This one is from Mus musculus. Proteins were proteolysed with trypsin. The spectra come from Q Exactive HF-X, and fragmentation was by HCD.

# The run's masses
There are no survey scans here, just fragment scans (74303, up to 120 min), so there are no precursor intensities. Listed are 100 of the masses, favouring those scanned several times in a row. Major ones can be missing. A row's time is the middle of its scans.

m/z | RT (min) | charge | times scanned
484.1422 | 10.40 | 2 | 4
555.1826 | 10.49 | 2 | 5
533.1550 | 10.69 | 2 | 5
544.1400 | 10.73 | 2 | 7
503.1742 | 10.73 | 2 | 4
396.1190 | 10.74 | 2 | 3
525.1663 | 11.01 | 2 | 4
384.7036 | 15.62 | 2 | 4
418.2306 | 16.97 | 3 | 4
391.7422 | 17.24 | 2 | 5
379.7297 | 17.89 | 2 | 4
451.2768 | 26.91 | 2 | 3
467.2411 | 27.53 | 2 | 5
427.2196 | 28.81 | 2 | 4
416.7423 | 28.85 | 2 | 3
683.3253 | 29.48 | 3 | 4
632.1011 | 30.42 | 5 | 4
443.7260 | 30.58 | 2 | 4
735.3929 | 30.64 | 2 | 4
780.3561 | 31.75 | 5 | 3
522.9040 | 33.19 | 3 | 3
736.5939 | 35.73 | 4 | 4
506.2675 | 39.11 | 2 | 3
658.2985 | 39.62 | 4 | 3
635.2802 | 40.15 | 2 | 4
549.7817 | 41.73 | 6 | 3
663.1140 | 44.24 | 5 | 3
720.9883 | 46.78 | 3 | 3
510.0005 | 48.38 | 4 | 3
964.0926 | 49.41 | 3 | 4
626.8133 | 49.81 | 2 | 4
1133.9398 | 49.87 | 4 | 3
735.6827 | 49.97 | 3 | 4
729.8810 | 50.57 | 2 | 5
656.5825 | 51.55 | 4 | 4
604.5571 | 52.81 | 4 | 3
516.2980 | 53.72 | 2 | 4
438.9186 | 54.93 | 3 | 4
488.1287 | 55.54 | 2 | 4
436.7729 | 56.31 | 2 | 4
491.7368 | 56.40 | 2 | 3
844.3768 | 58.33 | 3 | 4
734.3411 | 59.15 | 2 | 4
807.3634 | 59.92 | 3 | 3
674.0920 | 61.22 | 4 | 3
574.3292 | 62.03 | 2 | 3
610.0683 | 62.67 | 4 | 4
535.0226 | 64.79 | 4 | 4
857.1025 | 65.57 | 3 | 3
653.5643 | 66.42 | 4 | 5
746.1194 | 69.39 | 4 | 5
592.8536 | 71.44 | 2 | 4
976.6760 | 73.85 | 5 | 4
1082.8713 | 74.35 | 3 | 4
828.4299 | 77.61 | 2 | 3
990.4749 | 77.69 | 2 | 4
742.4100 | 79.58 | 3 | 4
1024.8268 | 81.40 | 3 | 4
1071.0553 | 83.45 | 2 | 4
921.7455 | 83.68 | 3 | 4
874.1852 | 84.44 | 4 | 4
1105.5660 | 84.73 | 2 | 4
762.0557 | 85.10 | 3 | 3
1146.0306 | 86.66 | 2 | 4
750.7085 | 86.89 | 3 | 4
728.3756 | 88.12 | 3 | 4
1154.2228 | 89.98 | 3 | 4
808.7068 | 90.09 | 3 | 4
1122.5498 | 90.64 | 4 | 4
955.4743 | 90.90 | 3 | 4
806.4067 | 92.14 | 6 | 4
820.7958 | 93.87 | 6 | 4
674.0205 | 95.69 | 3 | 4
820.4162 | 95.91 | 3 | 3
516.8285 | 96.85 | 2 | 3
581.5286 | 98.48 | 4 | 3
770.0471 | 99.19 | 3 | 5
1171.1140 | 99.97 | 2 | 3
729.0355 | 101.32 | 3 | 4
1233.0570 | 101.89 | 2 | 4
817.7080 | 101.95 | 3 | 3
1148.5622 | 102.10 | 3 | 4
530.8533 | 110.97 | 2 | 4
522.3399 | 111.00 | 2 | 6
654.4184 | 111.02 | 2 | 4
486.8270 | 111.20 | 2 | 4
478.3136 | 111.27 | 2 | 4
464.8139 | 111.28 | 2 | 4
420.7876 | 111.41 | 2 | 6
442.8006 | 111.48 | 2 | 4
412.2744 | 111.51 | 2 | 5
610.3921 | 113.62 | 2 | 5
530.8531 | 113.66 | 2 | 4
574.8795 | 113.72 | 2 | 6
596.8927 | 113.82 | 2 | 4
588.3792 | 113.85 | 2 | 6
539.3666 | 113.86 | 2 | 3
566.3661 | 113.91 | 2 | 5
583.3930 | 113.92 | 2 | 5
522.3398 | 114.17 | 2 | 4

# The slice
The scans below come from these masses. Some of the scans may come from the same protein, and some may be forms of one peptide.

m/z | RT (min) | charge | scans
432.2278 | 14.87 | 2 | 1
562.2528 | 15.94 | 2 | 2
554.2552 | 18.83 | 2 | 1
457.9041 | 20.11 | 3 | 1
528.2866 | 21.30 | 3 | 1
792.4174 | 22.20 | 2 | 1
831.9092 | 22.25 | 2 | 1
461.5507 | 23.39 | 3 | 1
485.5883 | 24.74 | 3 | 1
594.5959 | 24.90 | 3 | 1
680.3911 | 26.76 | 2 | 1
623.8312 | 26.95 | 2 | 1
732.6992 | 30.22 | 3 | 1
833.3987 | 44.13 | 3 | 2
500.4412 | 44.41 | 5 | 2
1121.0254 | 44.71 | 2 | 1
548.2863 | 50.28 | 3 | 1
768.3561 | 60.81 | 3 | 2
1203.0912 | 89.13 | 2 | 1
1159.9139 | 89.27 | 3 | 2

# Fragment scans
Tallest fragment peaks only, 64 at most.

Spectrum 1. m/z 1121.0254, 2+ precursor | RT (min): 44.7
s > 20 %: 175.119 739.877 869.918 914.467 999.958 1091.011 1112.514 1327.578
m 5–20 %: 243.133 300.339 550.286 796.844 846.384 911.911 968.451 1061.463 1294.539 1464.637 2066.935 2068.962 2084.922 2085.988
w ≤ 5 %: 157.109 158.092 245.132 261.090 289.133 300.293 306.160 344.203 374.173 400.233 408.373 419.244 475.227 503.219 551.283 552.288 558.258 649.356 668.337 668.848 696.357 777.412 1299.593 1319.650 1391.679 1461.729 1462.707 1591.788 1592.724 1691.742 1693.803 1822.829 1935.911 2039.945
Annotated peaks: 157.109: y1-H2O | 158.092: y1-NH3 | 175.119: y1 | 243.133: b2 | 245.132: int ML | 261.090: int EM | 289.133: y2-NH3 | 306.160: y2 | 344.203: int VML | 374.173: b3 | 419.244: y3 | 503.219: b4 | 550.286: y4 | 649.356: y5 | 668.848: y10²⁺ | 739.877: y12²⁺ | 777.412: y6 | 796.844: b13²⁺ | 846.384: b14²⁺ | 869.918: y14²⁺ | 911.911: b15²⁺ | 914.467: y7 | 968.451: b16²⁺ | 999.958: y16²⁺ | 1061.463: b9 | 1112.514: precursor-NH3²⁺ | 1319.650: y10-NH3 | 1327.578: b11 | 1461.729: y12-NH3 | 1464.637: b12 | 1592.724: b13 | 1691.742: b14 | 1822.829: b15 | 1935.911: b16 | 2066.935: b17
Suggested sequence: LEMEMEAARHEHQVMLMR
P(correct): 0.99
Next best: none in contention
From: Non-POU domain-containing octamer-binding protein (Nono, Q99K48)

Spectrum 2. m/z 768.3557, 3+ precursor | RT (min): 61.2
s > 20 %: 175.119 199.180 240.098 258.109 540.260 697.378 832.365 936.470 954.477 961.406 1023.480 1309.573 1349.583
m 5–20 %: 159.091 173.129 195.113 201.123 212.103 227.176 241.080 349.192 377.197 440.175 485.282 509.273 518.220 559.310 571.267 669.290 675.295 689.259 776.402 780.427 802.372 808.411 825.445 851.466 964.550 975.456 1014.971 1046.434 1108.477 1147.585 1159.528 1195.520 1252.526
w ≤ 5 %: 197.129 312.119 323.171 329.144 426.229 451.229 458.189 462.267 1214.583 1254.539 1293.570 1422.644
Annotated peaks: 175.119: y1 | 195.113: int PP | 240.098: b2-H2O | 241.080: b2-NH3 | 258.109: b2 | 323.171: int QPP | 377.197: y3 | 518.220: int PGSFE | 540.260: y4 | 675.295: y11²⁺ | 697.378: int PPRFAQ | 808.411: b7-H2O | 832.365: y6 | 936.470: b8-H2O | 954.477: b8 | 961.406: y7 | 1014.971: y17-NH3²⁺ | 1023.480: y17²⁺ | 1108.477: y8 | 1252.526: y10 | 1349.583: y11
Suggested sequence: EQPPRFAQPGSFEYEYAMR
P(correct): 0.99
Next best: none in contention
From: Non-POU domain-containing octamer-binding protein (Nono, Q99K48)

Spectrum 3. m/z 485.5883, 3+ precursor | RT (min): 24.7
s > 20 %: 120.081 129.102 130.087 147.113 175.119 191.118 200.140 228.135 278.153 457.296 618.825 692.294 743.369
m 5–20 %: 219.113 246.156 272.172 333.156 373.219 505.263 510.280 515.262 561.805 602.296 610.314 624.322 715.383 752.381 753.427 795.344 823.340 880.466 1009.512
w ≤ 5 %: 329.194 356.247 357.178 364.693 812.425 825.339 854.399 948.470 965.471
Annotated peaks: 120.081: F immonium | 175.119: y1 | 191.118: a2 | 200.140: int NL-CO | 219.113: b2 | 228.135: int NL | 272.172: y2 | 333.156: b3 | 357.178: int NLE | 373.219: y3 | 505.263: y8²⁺ | 510.280: y4 | 561.805: y9²⁺ | 610.314: y10-NH3²⁺ | 618.825: y10²⁺ | 624.322: y5 | 752.381: y6 | 1009.512: y8
Suggested sequence: AFNLEKQNHTPR
P(correct): 0.99
Next best: none in contention
From: Non-POU domain-containing octamer-binding protein (Nono, Q99K48)

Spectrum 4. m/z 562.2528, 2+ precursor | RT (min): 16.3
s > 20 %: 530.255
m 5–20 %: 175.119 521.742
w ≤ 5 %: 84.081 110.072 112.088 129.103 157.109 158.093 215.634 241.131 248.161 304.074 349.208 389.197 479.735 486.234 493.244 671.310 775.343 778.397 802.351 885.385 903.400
Annotated peaks: 112.088: R-NH3 immonium | 157.109: y1-H2O | 158.093: y1-NH3 | 175.119: y1 | 389.197: y3-CH4SO | 530.255: precursor-CH4SO²⁺ | 671.310: b5 | 775.343: y6-CH4SO | 802.351: b6 | 885.385: b7-CH4SO | 903.400: y7-CH4SO
Suggested sequence: RQQEEMM(ox)R
P(correct): 0.85
Next best: RQQEEM(ox)MR (0.05)
The site of the modification is ambiguous.
From: Non-POU domain-containing octamer-binding protein (Nono, Q99K48)

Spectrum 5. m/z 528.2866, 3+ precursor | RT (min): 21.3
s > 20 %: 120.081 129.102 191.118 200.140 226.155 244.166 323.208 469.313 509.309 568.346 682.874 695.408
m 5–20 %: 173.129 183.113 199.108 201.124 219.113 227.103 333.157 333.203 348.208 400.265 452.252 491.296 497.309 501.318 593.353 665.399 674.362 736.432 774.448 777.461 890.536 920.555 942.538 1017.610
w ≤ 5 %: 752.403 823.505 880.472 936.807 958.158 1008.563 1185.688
Compared with scan 3, the neutral mass is about 128.09 Da heavier. The peaks in common include that scan's b2 and b3. Shifted by that mass, divided by the ion's charge: scan 3's y2 to 400.265 (y3 here), y3 to 501.318 (y4 here), y5 to 752.403 (y6 here), y6 to 880.472 (y7 here), y10²⁺ to 682.874 (y11²⁺ here).
Annotated peaks: 120.081: F immonium | 129.102: y1-H2O | 191.118: a2 | 219.113: b2 | 333.157: b3 | 400.265: y3 | 501.318: y4 | 674.362: y11-NH3²⁺ | 682.874: y11²⁺ | 752.403: y6 | 880.472: y7 | 1008.563: y8
Suggested sequence: AFNLEKQNHTPRK
P(correct): 0.99
Next best: none in contention
From: Non-POU domain-containing octamer-binding protein (Nono, Q99K48)

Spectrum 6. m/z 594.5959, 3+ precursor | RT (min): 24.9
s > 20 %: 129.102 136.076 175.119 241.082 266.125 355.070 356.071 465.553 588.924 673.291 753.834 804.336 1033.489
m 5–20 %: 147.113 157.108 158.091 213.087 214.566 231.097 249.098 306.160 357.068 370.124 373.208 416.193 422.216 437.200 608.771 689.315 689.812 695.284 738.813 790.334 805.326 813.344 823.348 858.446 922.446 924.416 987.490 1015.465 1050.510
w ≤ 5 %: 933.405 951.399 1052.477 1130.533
Annotated peaks: 157.108: y1-H2O | 158.091: y1-NH3 | 175.119: y1 | 231.097: a2 | 241.082: b2-H2O | 306.160: y2 | 370.124: b3-H2O | 416.193: b6²⁺ | 437.200: y3 | 465.553: y10³⁺ | 588.924: precursor-NH3³⁺ | 608.771: b9²⁺ | 673.291: b10²⁺ | 689.315: y10-NH3²⁺ | 689.812: y10-NH3²⁺+i | 695.284: y5 | 738.813: b11²⁺ | 753.834: y11-NH3²⁺ | 804.336: b12²⁺ | 805.326: y6-H2O | 823.348: y6 | 951.399: y7
Suggested sequence: EEEMRRQQEEMMR
P(correct): 0.99
Next best: none in contention
From: Non-POU domain-containing octamer-binding protein (Nono, Q99K48)

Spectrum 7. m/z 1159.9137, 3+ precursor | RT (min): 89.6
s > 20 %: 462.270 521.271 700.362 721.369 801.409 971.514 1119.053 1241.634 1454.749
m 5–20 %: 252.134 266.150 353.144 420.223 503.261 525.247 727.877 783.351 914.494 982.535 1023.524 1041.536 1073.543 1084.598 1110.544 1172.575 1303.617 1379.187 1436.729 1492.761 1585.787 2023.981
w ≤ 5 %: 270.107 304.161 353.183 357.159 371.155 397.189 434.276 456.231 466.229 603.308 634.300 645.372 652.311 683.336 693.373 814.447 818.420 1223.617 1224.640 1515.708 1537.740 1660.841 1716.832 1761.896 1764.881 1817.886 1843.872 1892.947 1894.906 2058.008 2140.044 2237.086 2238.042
Annotated peaks: 252.134: int PPG | 266.150: int PPA | 270.107: int PDG | 304.161: y2 | 353.183: int PPGT | 357.159: b4 | 371.155: int PDGT | 397.189: int AMPP | 420.223: int PAPPG | 462.270: int PPAPV | 521.271: int PPGTPA | 525.247: b6 | 603.308: y5 | 683.336: y6-NH3 | 693.373: a8 | 700.362: y6 | 721.369: b8 | 727.877: y14²⁺ | 801.409: y7 | 818.420: b9 | 914.494: y8 | 971.514: y9 | 1073.543: b12 | 1084.598: y10 | 1110.544: y22-NH3²⁺ | 1119.053: y22²⁺ | 1223.617: b14-H2O | 1241.634: b14 | 1379.187: y28²⁺ | 1436.729: y14-H2O | 1454.749: y14 | 1492.761: b17 | 1585.787: y15 | 1660.841: b19 | 1716.832: y16 | 1761.896: b20 | 1817.886: y17 | 1892.947: b21 | 2023.981: b22 | 2140.044: y21 | 2237.086: y22
Suggested sequence: GAMPPAPVPPGTPAPPGPATMMPDGTLGLTPPTTER
P(correct): 0.99
Next best: none in contention
From: Non-POU domain-containing octamer-binding protein (Nono, Q99K48)

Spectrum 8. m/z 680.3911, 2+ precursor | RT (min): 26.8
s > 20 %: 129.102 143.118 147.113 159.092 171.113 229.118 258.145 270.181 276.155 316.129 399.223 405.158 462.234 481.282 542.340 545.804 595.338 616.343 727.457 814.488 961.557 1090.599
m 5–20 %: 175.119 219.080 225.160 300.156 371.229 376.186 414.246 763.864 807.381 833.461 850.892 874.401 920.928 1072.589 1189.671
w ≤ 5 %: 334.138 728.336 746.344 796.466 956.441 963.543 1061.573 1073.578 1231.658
Annotated peaks: 129.102: y1-H2O | 143.118: a2 | 147.113: y1 | 171.113: b2 | 229.118: int VE | 270.181: b3 | 371.229: a4 | 376.186: int VEF | 399.223: b4 | 481.282: y9²⁺ | 542.340: y5 | 545.804: y10²⁺ | 595.338: y11²⁺ | 727.457: y7 | 814.488: y8 | 961.557: y9 | 1072.589: y10-H2O | 1073.578: y10-NH3 | 1090.599: y10 | 1189.671: y11
Suggested sequence: GIVEFSGKPAARK
P(correct): 0.99
Next best: none in contention
From: Non-POU domain-containing octamer-binding protein (Nono, Q99K48)

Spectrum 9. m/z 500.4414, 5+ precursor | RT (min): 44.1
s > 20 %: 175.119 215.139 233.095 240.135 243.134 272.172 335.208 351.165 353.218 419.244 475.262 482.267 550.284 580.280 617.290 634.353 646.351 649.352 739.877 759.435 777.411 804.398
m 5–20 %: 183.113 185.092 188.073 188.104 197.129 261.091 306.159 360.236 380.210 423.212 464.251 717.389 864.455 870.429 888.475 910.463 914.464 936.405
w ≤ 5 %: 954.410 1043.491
Compared with scan 1, this peptide measures about 257.13 Da heavier. Shared peaks include that scan's y1, y2, y3, y4, y5, y6, y7 and y12²⁺.
Annotated peaks: 175.119: y1 | 215.139: int LE-CO | 233.095: int EM-CO | 240.135: b2-H2O | 243.134: int LE | 261.091: int EM | 306.159: y2 | 353.218: b3-H2O | 419.244: y3 | 423.212: int RHE | 550.284: y4 | 580.280: y14³⁺ | 649.352: y5 | 739.877: y12²⁺ | 777.411: y6 | 804.398: y13²⁺ | 914.464: y7
Suggested sequence: EKLEMEMEAARHEHQVMLMR
P(correct): 0.99
Next best: none in contention
From: Non-POU domain-containing octamer-binding protein (Nono, Q99K48)
Apparently also in the isolation window: KGTISFFEIDGRK, charge 3, m/z 499.94; its peaks: 360.236: y3 | 475.262: y4 | 634.353: b6 | 717.389: y6 | 864.455: y7 | 910.463: b8

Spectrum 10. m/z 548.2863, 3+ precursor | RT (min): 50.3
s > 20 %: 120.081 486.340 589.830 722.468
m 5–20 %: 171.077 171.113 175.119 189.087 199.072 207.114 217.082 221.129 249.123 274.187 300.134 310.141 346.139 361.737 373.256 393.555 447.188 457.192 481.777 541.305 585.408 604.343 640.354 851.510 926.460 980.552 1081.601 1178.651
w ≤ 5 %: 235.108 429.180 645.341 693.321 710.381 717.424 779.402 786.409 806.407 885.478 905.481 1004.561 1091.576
Annotated peaks: 120.081: F immonium | 175.119: y1 | 189.087: a2 | 199.072: b2-H2O | 207.114: int SF-CO | 217.082: b2 | 221.129: int FT-CO | 235.108: int SF | 249.123: int FT | 274.187: y2 | 346.139: b3-H2O | 361.737: y6²⁺ | 373.256: y3 | 447.188: b4-H2O | 457.192: int PTEE | 481.777: y8-H2O²⁺ | 486.340: y4 | 541.305: y9²⁺ | 585.408: y5 | 589.830: y10²⁺ | 640.354: y11²⁺ | 693.321: int PTEEHV | 722.468: y6 | 851.510: y7 | 980.552: y8 | 1081.601: y9 | 1178.651: y10
Suggested sequence: ESFTPTEEHVLVVR
P(correct): 0.99
Next best: none in contention
From: Sphingomyelin phosphodiesterase 4 (Smpd4, Q6ZPR5)

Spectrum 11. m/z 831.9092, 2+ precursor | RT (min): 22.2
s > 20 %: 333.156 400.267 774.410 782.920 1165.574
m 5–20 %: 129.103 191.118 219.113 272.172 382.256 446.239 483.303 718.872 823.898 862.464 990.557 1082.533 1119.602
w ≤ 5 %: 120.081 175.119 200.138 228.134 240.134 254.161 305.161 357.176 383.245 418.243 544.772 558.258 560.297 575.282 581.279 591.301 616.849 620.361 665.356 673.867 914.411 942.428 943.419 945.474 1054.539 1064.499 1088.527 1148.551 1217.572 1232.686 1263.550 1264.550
Compared with scan 5, this peptide measures about 79.97 Da heavier. Recurring here: scan 5's b2, b3 and y3. Shifted by that mass: that scan's y4 to 581.279, y8 to 1088.527.
Annotated peaks: 120.081: F immonium | 129.103: y1-H2O | 191.118: a2 | 200.138: int NL-CO | 219.113: b2 | 228.134: int NL | 254.161: int PR | 305.161: a3 | 333.156: b3 | 357.176: int NLE | 382.256: y3-H2O | 400.267: y3 | 418.243: a4 | 446.239: b4 | 483.303: y4-H3PO4 | 544.772: y8²⁺ | 558.258: b5-NH3 | 560.297: y9-H3PO4²⁺ | 575.282: b5 | 581.279: y4 | 616.849: y10-H3PO4²⁺ | 620.361: y5-H3PO4 | 673.867: y11-H3PO4²⁺ | 782.920: precursor-H3PO4²⁺ | 862.464: y7-H3PO4 | 942.428: y7-H2O | 943.419: y7-NH3 | 945.474: b8 | 990.557: y8-H3PO4 | 1054.539: a9 | 1082.533: b9 | 1088.527: y8 | 1119.602: y9-H3PO4 | 1165.574: b10-H3PO4 | 1217.572: y9 | 1232.686: y10-H3PO4 | 1263.550: b10 | 1264.550: b10+i
Suggested sequence: AFNLEKQNHT(ph)PRK
P(correct): 0.80
Next best: none in contention
From: Non-POU domain-containing octamer-binding protein (Nono, Q99K48), if the peptide is right

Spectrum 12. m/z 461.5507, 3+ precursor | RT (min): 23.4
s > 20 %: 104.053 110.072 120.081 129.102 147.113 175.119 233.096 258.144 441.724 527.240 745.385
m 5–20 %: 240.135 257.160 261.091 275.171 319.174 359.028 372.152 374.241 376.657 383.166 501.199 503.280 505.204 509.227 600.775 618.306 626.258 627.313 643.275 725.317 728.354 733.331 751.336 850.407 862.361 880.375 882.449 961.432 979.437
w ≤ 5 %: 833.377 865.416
Annotated peaks: 104.053: M immonium | 110.072: H immonium | 129.102: y1-H2O | 147.113: y1 | 257.160: y2-H2O | 258.144: y2-NH3 | 275.171: y2 | 372.152: int NQE | 374.241: y3 | 376.657: b6²⁺ | 441.724: y7²⁺ | 501.199: b4 | 503.280: y4 | 505.204: b8²⁺ | 618.306: y10²⁺ | 728.354: y6-NH3 | 745.385: y6 | 862.361: b7-H2O | 865.416: y7-NH3 | 880.375: b7 | 882.449: y7
Suggested sequence: M(ox)E(-h2o)ELHNQEVQK
P(correct): 0.45
Next best: M(ox)EE(-h2o)LHNQEVQK (0.45)
The site of the modification is ambiguous.
From: Non-POU domain-containing octamer-binding protein (Nono, Q99K48)

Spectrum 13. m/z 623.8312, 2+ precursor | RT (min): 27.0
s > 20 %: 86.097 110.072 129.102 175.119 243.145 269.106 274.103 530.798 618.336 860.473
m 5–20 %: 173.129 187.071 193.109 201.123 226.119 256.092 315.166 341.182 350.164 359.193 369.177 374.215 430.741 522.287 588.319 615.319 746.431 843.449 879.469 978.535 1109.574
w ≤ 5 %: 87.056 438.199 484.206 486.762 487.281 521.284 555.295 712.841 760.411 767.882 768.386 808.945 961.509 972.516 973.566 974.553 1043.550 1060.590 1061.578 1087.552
Annotated peaks: 86.097: L/I immonium | 87.056: N immonium | 173.129: int SI-CO | 175.119: y1 | 187.071: b2 | 201.123: int SI | 243.145: int NK | 256.092: b3-H2O | 274.103: b3 | 315.166: b6²⁺ | 369.177: b4-H2O | 374.215: y3 | 430.741: y7²⁺ | 484.206: b5-NH3 | 487.281: y8²⁺ | 521.284: y4 | 522.287: y9-NH3²⁺ | 530.798: y9²⁺ | 615.319: precursor-NH3²⁺ | 618.336: y5 | 746.431: y6 | 843.449: y7-NH3 | 860.473: y7 | 973.566: y8 | 1060.590: y9
Suggested sequence: ADSINKPFAQR
P(correct): 0.99
Next best: none in contention
From: Sphingomyelin phosphodiesterase 4 (Smpd4, Q6ZPR5)

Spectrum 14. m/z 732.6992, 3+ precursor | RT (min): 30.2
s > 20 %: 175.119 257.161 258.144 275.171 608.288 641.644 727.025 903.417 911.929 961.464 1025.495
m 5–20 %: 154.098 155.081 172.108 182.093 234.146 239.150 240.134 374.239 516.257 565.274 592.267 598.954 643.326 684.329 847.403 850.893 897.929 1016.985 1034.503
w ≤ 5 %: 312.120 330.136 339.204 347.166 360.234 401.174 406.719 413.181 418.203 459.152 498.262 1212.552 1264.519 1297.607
Annotated peaks: 257.161: y2-H2O | 258.144: y2-NH3 | 275.171: y2 | 374.239: y3 | 406.719: b6²⁺ | 498.262: y8²⁺ | 684.329: y11-NH3²⁺ | 727.025: precursor-NH3³⁺ | 847.403: b13²⁺ | 903.417: b14-NH3²⁺ | 911.929: b14²⁺ | 961.464: b15²⁺ | 1016.985: b16-NH3²⁺ | 1025.495: b16²⁺ | 1034.503: y16²⁺ | 1297.607: b10-NH3
Suggested sequence: QEELRRMEELHNQEVQK
P(correct): 0.90
Next best: none in contention
From: Non-POU domain-containing octamer-binding protein (Nono, Q99K48)

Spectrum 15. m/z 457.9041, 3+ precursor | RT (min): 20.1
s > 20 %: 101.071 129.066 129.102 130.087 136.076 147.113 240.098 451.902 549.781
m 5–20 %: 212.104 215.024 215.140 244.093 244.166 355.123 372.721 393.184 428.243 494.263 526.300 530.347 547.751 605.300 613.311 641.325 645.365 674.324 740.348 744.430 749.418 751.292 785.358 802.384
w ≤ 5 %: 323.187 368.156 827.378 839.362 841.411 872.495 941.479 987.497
Annotated peaks: 101.071: a1 | 129.102: y1-H2O | 130.087: y1-NH3 | 147.113: y1 | 240.098: b2-NH3 | 244.093: int QD | 323.187: y5²⁺ | 368.156: b3-NH3 | 372.721: y6²⁺ | 428.243: y7-NH3²⁺ | 451.902: precursor-H2O³⁺ | 494.263: y8²⁺ | 530.347: y4 | 547.751: b9-H2O²⁺ | 549.781: y9-NH3²⁺ | 645.365: y5 | 744.430: y6 | 872.495: y7
Suggested sequence: QQQDQVDRNIK
P(correct): 0.99
Next best: none in contention
From: Non-POU domain-containing octamer-binding protein (Nono, Q99K48)

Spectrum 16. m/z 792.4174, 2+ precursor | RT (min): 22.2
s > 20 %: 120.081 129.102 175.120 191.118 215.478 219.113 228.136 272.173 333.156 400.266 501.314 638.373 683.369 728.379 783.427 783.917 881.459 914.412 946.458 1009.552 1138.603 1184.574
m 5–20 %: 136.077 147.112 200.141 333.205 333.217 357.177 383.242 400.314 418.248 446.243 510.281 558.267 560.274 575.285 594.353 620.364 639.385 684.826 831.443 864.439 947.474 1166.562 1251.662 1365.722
Against scan 5, the neutral mass is about 0.98 Da heavier. Recurring here: scan 5's b2, b3, y3 and y4. Shifted by that mass, divided by the ion's charge: scan 5's y7 to 881.459, y8 to 1009.552, y11²⁺ to 683.369.
Annotated peaks: 120.081: F immonium | 129.102: y1-H2O | 147.112: y1 | 191.118: a2 | 200.141: int NL-CO | 219.113: b2 | 228.136: int NL | 333.156: b3 | 357.177: int NLE | 383.242: y3-NH3 | 400.266: y3 | 418.248: a4 | 446.243: b4 | 501.314: y4 | 575.285: b5 | 620.364: y5-H2O | 638.373: y5 | 683.369: y11²⁺ | 783.917: precursor-NH3²⁺ | 831.443: b7 | 864.439: y7-NH3 | 881.459: y7 | 946.458: b8 | 1009.552: y8 | 1138.603: y9 | 1166.562: b10-H2O | 1184.574: b10 | 1251.662: y10 | 1365.722: y11
Suggested sequence: AFNLEKQN(deam)HTPRK
P(correct): 0.98
Next best: none in contention
From: Non-POU domain-containing octamer-binding protein (Nono, Q99K48)

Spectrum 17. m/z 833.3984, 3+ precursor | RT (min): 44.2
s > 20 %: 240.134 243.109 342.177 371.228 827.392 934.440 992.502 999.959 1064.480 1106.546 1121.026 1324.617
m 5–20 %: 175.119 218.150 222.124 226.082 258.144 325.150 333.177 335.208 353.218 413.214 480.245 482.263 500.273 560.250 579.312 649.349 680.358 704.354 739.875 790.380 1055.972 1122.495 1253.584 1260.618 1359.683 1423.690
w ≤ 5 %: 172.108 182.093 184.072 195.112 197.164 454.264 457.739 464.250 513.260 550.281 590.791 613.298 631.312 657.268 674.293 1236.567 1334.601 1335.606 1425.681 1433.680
The same neutral mass as scan 9, at another charge and at about the same time. Shared peaks include that scan's y1, y4, y5 and y12²⁺.
Annotated peaks: 175.119: y1 | 240.134: b2-H2O | 258.144: b2 | 353.218: b3-H2O | 371.228: b3 | 457.739: y7²⁺ | 482.263: b4-H2O | 500.273: b4 | 513.260: y8-H2O²⁺ | 550.281: y4 | 590.791: y9²⁺ | 613.298: b5-H2O | 631.312: b5 | 649.349: y5 | 704.354: y11²⁺ | 739.875: y12²⁺ | 790.380: y19³⁺ | 827.392: precursor-H2O³⁺ | 934.440: y15²⁺ | 999.959: y16²⁺ | 1055.972: y17-NH3²⁺ | 1064.480: y17²⁺ | 1121.026: y18²⁺
Suggested sequence: EKLEMEMEAARHEHQVMLMR
P(correct): 0.99
Next best: none in contention
From: Non-POU domain-containing octamer-binding protein (Nono, Q99K48)

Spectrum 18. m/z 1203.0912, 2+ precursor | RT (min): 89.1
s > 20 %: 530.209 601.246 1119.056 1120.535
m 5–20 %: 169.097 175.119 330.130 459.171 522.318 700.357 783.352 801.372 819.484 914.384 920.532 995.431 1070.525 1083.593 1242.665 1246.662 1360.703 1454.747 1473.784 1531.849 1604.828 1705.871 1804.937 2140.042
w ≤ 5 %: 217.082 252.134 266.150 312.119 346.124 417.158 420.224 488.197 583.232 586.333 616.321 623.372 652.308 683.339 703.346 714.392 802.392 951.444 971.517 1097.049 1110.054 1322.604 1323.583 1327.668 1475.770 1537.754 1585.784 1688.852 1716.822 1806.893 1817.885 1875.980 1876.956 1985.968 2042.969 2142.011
Compared with scan 7, the neutral mass is about 1072.55 Da lighter. The peaks in common include that scan's y6, y9, y14, y15, y16, y17, y21 and y22²⁺. Moved by the same mass: that scan's b22 to 951.444 (b10 here).
Annotated peaks: 169.097: b2 | 175.119: y1 | 252.134: int PPG | 266.150: b3 | 420.224: b5 | 683.339: y6-NH3 | 700.357: y6 | 802.392: b9-H2O | 951.444: b10 | 971.517: y9 | 1070.525: y21²⁺ | 1110.054: y22-H2O²⁺ | 1119.056: y22²⁺ | 1242.665: y12 | 1454.747: y14 | 1585.784: y15 | 1716.822: y16 | 1817.885: y17 | 1985.968: y19 | 2140.042: y21
Suggested sequence: PAPPGPATMMPDGTLGLTPPTTER
P(correct): 0.99
Next best: none in contention
From: Non-POU domain-containing octamer-binding protein (Nono, Q99K48)

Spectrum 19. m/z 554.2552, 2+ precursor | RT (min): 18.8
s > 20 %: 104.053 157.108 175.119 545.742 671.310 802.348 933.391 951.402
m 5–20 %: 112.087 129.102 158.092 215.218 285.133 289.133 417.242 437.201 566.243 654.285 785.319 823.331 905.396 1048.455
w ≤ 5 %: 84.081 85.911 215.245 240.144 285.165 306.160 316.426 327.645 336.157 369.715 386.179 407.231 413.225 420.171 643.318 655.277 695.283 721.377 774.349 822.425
Against scan 4, the neutral mass is about 16.00 Da lighter. Recurring here: that scan's b5, b6 and y1.
Annotated peaks: 104.053: M immonium | 112.087: R-NH3 immonium | 157.108: y1-H2O | 158.092: y1-NH3 | 175.119: y1 | 285.165: b2 | 289.133: y2-NH3 | 306.160: y2 | 327.645: b5-NH3²⁺ | 336.157: b5²⁺ | 413.225: b3 | 420.171: y3-NH3 | 437.201: y3 | 545.742: precursor-NH3²⁺ | 566.243: y4 | 643.318: a5 | 654.285: b5-NH3 | 671.310: b5 | 695.283: y5 | 785.319: b6-NH3 | 802.348: b6 | 905.396: a7 | 933.391: b7 | 951.402: y7
Suggested sequence: RQQEEMMR
P(correct): 0.99
Next best: none in contention
From: Non-POU domain-containing octamer-binding protein (Nono, Q99K48)

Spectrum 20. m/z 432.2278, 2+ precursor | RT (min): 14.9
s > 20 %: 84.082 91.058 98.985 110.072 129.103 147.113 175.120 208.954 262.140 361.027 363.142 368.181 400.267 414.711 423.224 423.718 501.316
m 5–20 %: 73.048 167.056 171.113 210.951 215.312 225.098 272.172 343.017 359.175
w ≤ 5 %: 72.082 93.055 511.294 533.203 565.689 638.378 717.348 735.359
Relative to scan 16, this peptide measures about 720.38 Da lighter. Shared peaks include scan 16's y1, y3, y4 and y5.
Annotated peaks: 84.082: K-NH3 immonium | 110.072: H immonium | 129.103: y1-H2O | 147.113: y1 | 359.175: b6²⁺ | 363.142: b3 | 400.267: y3 | 423.224: precursor-H2O²⁺ | 423.718: precursor-NH3²⁺ | 501.316: y4 | 638.378: y5 | 717.348: b6
Suggested sequence: (pyro)-QNHTPRK
P(correct): 0.90
Next best: none in contention
From: Non-POU domain-containing octamer-binding protein (Nono, Q99K48)

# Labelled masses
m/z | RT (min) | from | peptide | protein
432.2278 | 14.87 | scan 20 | (pyro)-QNHTPRK | Nono
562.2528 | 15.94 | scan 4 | RQQEEMM(ox)R (site uncertain) | Nono
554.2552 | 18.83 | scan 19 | RQQEEMMR | Nono
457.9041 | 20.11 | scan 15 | QQQDQVDRNIK | Nono
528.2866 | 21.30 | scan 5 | AFNLEKQNHTPRK | Nono
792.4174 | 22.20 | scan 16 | AFNLEKQN(deam)HTPRK | Nono
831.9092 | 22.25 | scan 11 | AFNLEKQNHT(ph)PRK (uncertain) | Nono, if the peptide is right
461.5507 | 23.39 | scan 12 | M(ox)E(-h2o)ELHNQEVQK (site uncertain) | Nono
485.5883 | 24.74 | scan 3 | AFNLEKQNHTPR | Nono
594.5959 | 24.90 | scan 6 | EEEMRRQQEEMMR | Nono
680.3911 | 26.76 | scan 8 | GIVEFSGKPAARK | Nono
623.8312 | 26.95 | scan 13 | ADSINKPFAQR | Smpd4
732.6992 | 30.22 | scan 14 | QEELRRMEELHNQEVQK | Nono
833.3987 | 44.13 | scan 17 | EKLEMEMEAARHEHQVMLMR | Nono
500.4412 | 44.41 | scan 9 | EKLEMEMEAARHEHQVMLMR | Nono
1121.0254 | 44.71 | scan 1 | LEMEMEAARHEHQVMLMR | Nono
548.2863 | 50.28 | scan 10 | ESFTPTEEHVLVVR | Smpd4
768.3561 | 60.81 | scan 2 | EQPPRFAQPGSFEYEYAMR | Nono
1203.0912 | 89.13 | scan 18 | PAPPGPATMMPDGTLGLTPPTTER | Nono
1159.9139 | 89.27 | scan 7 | GAMPPAPVPPGTPAPPGPATMMPDGTLGLTPPTTER | Nono

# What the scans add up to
- Scans 1, 2, 3, 4, 5, 6, 7, 8, 9, 12, 14, 15, 16, 17, 18, 19 and 20: 14 peptides of Non-POU domain-containing octamer-binding protein (Nono, Q99K48). These scans cover residues 6-18, 193-205, 254-272, 282-292, 296-315, 322-338, 354-366 and 401-436 of its 473 residues. Scan 11 may belong here too.
- Scans 10 and 13: 2 peptides of Sphingomyelin phosphodiesterase 4 (Smpd4, Q6ZPR5). These scans cover residues 18-28 and 317-330 of its 823 residues.